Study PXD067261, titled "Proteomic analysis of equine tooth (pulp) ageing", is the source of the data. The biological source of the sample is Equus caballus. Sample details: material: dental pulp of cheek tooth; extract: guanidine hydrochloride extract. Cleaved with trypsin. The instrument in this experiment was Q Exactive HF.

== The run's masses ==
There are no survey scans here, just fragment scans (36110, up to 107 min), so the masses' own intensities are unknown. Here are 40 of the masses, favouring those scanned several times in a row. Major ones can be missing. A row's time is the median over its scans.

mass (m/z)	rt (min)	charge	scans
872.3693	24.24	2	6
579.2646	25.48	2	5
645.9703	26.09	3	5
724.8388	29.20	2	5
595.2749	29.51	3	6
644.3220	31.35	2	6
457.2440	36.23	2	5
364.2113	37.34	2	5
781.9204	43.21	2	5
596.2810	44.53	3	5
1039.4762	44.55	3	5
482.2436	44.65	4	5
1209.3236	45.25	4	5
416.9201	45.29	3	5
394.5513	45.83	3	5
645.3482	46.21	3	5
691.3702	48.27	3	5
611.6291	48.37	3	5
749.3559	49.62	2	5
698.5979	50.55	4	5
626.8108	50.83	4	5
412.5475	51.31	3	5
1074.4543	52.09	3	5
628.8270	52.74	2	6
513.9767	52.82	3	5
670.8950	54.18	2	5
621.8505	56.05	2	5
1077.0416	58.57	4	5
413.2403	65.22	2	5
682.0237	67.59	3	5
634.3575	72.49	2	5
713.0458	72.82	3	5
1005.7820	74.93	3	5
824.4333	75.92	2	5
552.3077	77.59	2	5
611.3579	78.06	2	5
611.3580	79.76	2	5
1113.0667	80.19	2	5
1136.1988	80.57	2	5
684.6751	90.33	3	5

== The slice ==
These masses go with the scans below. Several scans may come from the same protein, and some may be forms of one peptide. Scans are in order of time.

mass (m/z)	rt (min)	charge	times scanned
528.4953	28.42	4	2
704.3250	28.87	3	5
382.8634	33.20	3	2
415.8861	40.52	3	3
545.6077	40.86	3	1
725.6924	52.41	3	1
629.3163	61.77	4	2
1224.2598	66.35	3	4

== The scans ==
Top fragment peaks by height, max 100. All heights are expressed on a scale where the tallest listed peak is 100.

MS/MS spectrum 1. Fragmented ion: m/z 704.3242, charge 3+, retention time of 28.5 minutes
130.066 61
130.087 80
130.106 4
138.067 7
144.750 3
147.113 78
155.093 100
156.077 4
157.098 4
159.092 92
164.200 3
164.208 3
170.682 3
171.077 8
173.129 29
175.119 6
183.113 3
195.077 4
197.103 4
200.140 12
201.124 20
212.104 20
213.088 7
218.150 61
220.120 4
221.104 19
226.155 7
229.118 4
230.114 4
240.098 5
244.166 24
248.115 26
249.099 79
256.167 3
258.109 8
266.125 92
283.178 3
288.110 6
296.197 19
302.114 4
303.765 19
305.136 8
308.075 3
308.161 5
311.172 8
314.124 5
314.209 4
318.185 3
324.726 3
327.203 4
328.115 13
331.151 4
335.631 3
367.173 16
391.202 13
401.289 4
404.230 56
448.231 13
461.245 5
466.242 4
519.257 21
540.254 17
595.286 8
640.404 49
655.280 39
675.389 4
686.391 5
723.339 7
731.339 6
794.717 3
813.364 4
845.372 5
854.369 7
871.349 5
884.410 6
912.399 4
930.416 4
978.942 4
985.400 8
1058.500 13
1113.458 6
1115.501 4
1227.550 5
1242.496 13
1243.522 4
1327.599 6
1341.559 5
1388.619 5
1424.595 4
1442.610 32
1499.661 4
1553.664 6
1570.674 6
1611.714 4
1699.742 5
Peaks accounted for: 266.13 b2+, 159.09 W immonium, 130.09 y1-NH3+, 249.10 b2-NH3+, 147.11 y1+, 218.15 y2+, 404.23 y3+, 248.12 b2-H2O+, 519.26 y4+, 201.12 y2-NH3+, 212.10 internal-NP, 367.17 b3+, 328.12 internal-PDD, 1058.50 y9+, 448.23 b4-H2O+, 200.14 y2-H2O+, 595.29 b5+, 258.11 internal-EQ, 854.37 b15++, 723.34 b6+, 213.09 internal-PD, 731.34 y6+, 1388.62 y12+, 240.10 internal-EQ-H2O, 230.11 internal-QT, 1499.66 y13-NH3+, 466.24 b4+, 978.94 y17-NH3++, 302.11 internal-DW, 229.12 internal-VE
Leading candidate: HQTVEQNTDGRNPDDWAK (99%)
Protein: Serotransferrin (TF, P27425)

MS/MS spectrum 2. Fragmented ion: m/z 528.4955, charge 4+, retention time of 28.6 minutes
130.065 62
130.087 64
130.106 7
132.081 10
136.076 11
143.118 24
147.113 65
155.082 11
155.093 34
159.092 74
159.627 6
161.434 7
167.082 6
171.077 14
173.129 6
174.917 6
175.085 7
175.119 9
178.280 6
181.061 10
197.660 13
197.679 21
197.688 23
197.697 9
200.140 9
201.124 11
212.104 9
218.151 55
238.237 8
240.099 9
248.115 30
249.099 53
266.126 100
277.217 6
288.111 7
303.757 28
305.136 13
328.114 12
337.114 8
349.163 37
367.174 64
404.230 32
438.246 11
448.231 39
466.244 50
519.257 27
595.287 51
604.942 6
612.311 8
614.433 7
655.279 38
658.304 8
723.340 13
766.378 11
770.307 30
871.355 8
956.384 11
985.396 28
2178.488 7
The same neutral mass as scan 1, in a different charge state and at about the same time. The peaks in common include scan 1's b3+, b4+, b5+, b6+, y1+, y2+, y3+ and y4+.
Peaks accounted for: 266.13 b2+, 159.09 W immonium, 147.11 y1+, 130.09 y1-NH3+, 367.17 b3+, 218.15 y2+, 249.10 b2-NH3+, 595.29 b5+, 466.24 b4+, 448.23 b4-H2O+, 349.16 b3-H2O+, 404.23 y3+, 248.12 b2-H2O+, 519.26 y4+, 723.34 b6+, 328.11 internal-PDD, 201.12 y2-NH3+, 438.25 a4+, 212.10 internal-NP, 200.14 y2-H2O+, 175.09 b3-H2O++
Leading candidate: HQTVEQNTDGRNPDDWAK (99%)
Protein: Serotransferrin (TF, P27425)

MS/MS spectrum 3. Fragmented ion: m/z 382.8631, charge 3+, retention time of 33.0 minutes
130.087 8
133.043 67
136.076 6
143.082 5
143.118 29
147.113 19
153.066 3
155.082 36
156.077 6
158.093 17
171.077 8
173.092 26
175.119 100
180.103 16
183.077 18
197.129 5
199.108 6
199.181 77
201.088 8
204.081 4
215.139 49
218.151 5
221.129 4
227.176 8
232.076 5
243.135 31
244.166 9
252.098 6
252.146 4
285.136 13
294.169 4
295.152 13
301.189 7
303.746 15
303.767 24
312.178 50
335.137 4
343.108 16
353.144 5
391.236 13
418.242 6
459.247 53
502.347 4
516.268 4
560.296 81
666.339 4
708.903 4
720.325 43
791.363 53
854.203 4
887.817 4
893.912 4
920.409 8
Peaks accounted for: 175.12 y1+, 560.30 y4+, 199.18 a2+, 133.04 C(cam) immonium, 791.36 y6+, 459.25 y3+, 312.18 y2+, 215.14 internal-LE-CO, 720.33 y5+, 243.14 internal-LE, 173.09 internal-EA-CO, 183.08 internal-EA-H2O, 158.09 y1-NH3+, 285.14 internal-FH, 295.15 y2-NH3+, 201.09 internal-EA, 227.18 b2+, 920.41 y7+, 232.08 internal-AC[Carbamidomethyl], 204.08 internal-AC[Carbamidomethyl]-CO, 294.17 y2-H2O+
Leading candidate: LLEAC[Carbamidomethyl]TFHR (99%)
Protein: Serotransferrin (TF, P27425)

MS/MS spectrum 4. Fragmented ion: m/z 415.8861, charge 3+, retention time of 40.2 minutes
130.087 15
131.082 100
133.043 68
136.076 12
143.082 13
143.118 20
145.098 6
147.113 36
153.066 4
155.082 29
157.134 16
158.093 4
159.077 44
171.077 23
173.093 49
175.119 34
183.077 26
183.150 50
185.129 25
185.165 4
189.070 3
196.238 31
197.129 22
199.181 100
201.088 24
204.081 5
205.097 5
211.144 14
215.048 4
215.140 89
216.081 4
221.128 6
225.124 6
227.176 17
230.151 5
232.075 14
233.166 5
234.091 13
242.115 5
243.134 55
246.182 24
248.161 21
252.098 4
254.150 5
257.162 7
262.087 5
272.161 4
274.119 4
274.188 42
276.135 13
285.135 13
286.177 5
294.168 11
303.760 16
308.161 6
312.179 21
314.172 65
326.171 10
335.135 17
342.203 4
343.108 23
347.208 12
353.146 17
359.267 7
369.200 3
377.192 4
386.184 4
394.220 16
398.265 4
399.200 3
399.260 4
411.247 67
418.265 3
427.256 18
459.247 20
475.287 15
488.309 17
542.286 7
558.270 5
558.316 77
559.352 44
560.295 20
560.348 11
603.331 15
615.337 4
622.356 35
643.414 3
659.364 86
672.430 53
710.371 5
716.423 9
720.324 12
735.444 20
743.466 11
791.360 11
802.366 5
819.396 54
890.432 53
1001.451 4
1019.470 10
Relative to scan 3, the neutral mass is about 99.07 Da heavier. Recurring here: that scan's b2+. Moved by the same mass: scan 3's y1+ to 274.19 (y2+ here), y2+ to 411.25 (y3+ here), y3+ to 558.32 (y4+ here), y4+ to 659.36 (y5+ here), y5+ to 819.40 (y6+ here).
Peaks accounted for: 199.18 a2+, 659.36 y5+, 558.32 y4+, 133.04 C(cam) immonium, 411.25 y3+, 314.17 internal-LEA, 819.40 y6+, 890.43 y7+, 274.19 y2+, 427.26 b4+, 227.18 b2+, 394.22 y3-NH3+, 1019.47 y8+, 257.16 y2-NH3+, 542.29 internal-TFHR, 558.27 y9-NH3++, 802.37 y6-NH3+, 386.18 internal-TFH, 399.26 a4+
Leading candidate: LLEAC[Carbamidomethyl]TFHRV (99%)
Protein: Serotransferrin (TF, P27425)

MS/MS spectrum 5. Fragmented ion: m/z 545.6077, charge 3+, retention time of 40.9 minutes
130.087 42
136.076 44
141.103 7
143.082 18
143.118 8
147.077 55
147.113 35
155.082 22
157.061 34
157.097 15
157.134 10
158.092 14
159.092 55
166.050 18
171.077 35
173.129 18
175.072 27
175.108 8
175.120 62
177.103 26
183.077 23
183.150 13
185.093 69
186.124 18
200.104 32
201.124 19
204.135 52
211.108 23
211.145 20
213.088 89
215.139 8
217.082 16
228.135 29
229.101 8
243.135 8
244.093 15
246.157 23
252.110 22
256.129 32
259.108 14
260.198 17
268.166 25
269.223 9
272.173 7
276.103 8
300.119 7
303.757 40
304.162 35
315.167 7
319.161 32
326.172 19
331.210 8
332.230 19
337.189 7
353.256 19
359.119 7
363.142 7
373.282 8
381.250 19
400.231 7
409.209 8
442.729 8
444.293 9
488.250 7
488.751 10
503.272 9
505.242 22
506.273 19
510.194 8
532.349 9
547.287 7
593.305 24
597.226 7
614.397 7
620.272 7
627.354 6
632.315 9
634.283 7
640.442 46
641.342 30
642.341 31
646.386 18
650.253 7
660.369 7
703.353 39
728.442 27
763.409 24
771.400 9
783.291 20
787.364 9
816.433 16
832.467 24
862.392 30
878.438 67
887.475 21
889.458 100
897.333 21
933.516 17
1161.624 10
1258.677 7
Peaks accounted for: 147.08 a2+, 159.09 W immonium, 204.14 y2+, 130.09 y1-NH3+, 147.11 y1+, 157.06 b2-H2O+, 175.07 b2+, 832.47 y7+, 332.23 y3+, 646.39 y6+, 186.12 y2-H2O+, 933.52 y8+, 244.09 b3-H2O+, 1161.62 y10+, 532.35 y5+, 359.12 b4-H2O+, 1258.68 y11+
Leading candidate: SSSDPDLTWNSLKGK (99%)
Protein: Serotransferrin (TF, P27425)

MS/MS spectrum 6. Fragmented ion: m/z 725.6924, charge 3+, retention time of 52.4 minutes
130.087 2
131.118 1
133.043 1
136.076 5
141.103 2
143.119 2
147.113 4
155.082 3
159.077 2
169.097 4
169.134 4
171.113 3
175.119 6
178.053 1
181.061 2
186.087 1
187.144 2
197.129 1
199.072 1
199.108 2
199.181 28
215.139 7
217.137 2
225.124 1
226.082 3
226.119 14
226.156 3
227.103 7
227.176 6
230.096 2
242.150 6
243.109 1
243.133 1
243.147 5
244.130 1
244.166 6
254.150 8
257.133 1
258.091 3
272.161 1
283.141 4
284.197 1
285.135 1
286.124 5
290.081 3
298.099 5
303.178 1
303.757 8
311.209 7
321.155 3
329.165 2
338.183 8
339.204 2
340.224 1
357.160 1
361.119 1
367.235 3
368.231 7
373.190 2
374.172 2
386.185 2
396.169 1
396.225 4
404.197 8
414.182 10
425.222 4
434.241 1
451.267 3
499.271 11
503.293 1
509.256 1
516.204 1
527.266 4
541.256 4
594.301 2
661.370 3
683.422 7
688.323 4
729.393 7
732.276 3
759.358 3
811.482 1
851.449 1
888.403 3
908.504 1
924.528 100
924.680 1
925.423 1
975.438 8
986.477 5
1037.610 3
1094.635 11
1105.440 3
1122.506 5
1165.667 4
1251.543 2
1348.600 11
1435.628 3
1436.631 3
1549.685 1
Peaks accounted for: 199.18 a2+, 1348.60 y11+, 975.44 y8+, 404.20 y3+, 254.15 internal-IGT-H2O, 215.14 internal-TL, 227.10 internal-PE, 227.18 b2+, 244.17 y2+, 242.15 internal-LQ, 298.10 internal-HC[Carbamidomethyl], 1122.51 y9+, 541.26 y4+, 147.11 y1+, 688.32 y5+, 759.36 y6+, 258.09 internal-C[Carbamidomethyl]P, 171.11 internal-IG, 367.24 b4-H2O+, 1436.63 y12+ M+1, 226.16 y2-H2O+, 888.40 y7+, 1435.63 y12+, 159.08 internal-GT, 143.12 internal-IG-CO, 230.10 internal-C[Carbamidomethyl]P-CO, 130.09 y1-NH3+, 374.17 internal-PEF, 199.11 internal-PE-CO, 187.14 internal-TL-CO, 386.19 y3-H2O+, 1251.54 y10+, 197.13 internal-TL-H2O, 1549.69 y13+, 243.11 internal-QN, 516.20 internal-AFHC[Carbamidomethyl], 133.04 C(cam) immonium, 272.16 internal-IGT, 285.14 internal-FH, 284.20 b3+
Leading candidate: IIGTLQNSPEFSEAFHC[Carbamidomethyl]PK (99%)
Protein: Neprilysin (MME, F7B8E7)

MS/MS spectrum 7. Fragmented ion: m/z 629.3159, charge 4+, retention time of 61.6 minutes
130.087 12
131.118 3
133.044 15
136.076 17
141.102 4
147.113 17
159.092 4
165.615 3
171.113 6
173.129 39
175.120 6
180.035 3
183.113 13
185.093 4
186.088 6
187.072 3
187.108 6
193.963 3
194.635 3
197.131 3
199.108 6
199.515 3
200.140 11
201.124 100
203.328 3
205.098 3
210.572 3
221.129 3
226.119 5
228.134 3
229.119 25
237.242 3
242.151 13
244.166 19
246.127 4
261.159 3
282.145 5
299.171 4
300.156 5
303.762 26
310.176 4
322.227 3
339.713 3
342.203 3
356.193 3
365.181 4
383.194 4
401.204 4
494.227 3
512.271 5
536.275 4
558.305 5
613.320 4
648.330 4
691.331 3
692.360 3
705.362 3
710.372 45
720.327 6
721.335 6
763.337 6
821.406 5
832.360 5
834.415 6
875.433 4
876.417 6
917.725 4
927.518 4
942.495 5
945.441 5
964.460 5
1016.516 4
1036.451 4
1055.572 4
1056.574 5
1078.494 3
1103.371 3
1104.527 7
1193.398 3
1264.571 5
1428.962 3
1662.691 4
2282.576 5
Peaks accounted for: 201.12 a2+, 710.37 y6+, 229.12 b2+, 136.08 Y immonium, 147.11 y1+, 133.04 C(cam) immonium, 242.15 internal-LQ, 130.09 y1-NH3+, 200.14 internal-NL-CO, 1104.53 b9+, 186.09 internal-AN, 171.11 internal-PT-CO, 199.11 internal-PT, 300.16 internal-PTT, 226.12 internal-QP, 821.41 y7-NH3+, 512.27 y4+, 1264.57 b10+, 282.15 internal-PTT-H2O, 875.43 b7+, 310.18 y2+, 299.17 internal-LAN, 401.20 internal-PTTT, 613.32 y5+, 261.16 internal-LF, 692.36 y6-H2O+, 228.13 internal-NL, 342.20 b3+, 705.36 y12++, 356.19 internal-NLQ
Leading candidate: DLLFRDDTQC[Carbamidomethyl]LANLQPTTTYK at M+1 (90%)
Protein: Serotransferrin (TF, P27425)

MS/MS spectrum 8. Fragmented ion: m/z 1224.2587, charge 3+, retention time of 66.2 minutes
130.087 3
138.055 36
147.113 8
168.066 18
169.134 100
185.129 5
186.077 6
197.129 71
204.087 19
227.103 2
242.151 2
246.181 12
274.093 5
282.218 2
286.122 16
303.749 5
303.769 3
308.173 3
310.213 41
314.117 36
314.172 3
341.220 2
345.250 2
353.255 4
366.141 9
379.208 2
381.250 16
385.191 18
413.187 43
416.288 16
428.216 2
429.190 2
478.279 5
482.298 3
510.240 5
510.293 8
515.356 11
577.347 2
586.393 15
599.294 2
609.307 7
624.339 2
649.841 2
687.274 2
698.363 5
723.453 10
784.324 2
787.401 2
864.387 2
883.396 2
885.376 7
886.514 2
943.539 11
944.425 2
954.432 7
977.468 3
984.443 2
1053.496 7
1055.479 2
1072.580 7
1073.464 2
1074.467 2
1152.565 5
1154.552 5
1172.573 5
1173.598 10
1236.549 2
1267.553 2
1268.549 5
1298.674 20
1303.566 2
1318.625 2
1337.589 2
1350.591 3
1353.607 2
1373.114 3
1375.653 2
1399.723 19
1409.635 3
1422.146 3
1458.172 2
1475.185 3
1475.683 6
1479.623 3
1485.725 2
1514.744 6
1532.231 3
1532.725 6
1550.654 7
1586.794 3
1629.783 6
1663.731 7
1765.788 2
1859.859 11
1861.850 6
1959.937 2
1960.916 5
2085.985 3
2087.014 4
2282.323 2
Peaks accounted for: 413.19 b4+, 310.21 internal-LVP, 314.12 b3+, 1298.67 y12+, 1399.72 y13+, 385.19 a4+, 381.25 internal-PVLA, 416.29 y4+, 286.12 a3+, 586.39 y6+, 246.18 y2+, 515.36 y5+, 943.54 y9+, 723.45 y7+, 147.11 y1+, 510.29 internal-PVLAE, 609.31 b6+, 1072.58 y10+, 1475.68 y27++ M+1, 1514.74 y14+, 1629.78 y30++, 510.24 b5+, 308.17 internal-HAV, 130.09 y1-NH3+, 314.17 internal-LAE, 2085.99 y20+, 1475.19 y27++, 649.84 y12++, 429.19 internal-GYHA, 428.22 internal-LAEN, 341.22 internal-AVAV, 345.25 y3+, 242.15 internal-AVA, 624.34 internal-PVLAEN, 379.21 internal-HAVA, 886.51 y8+
Leading candidate: C[Pyro-carbamidomethyl]GLVPVLAENYETRPGSAC[Carbamidomethyl]VDTPEEGYHAVAVVK (70%)
Protein: a variant or close relative of Serotransferrin (TF, P27425), if the peptide is right

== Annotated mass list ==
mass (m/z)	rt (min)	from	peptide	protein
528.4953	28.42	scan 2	HQTVEQNTDGRNPDDWAK	TF
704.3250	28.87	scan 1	HQTVEQNTDGRNPDDWAK	TF
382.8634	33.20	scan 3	LLEAC[Carbamidomethyl]TFHR	TF
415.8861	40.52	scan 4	LLEAC[Carbamidomethyl]TFHRV	TF
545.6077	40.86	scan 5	SSSDPDLTWNSLKGK	TF
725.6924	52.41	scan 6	IIGTLQNSPEFSEAFHC[Carbamidomethyl]PK	MME
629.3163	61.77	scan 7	DLLFRDDTQC[Carbamidomethyl]LANLQPTTTYK at M+1	TF
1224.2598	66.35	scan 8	C[Pyro-carbamidomethyl]GLVPVLAENYETRPGSAC[Carbamidomethyl]VDTPEEGYHAVAVVK (uncertain)	a variant or close relative of TF, if the peptide is right

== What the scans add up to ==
- Scans 1, 2, 3, 4, 5 and 7: 5 peptides of Serotransferrin (TF, P27425). These scans cover residues 457-471, 562-579, 655-675 and 697-706 of its 706 residues. Scan 8 may belong here too.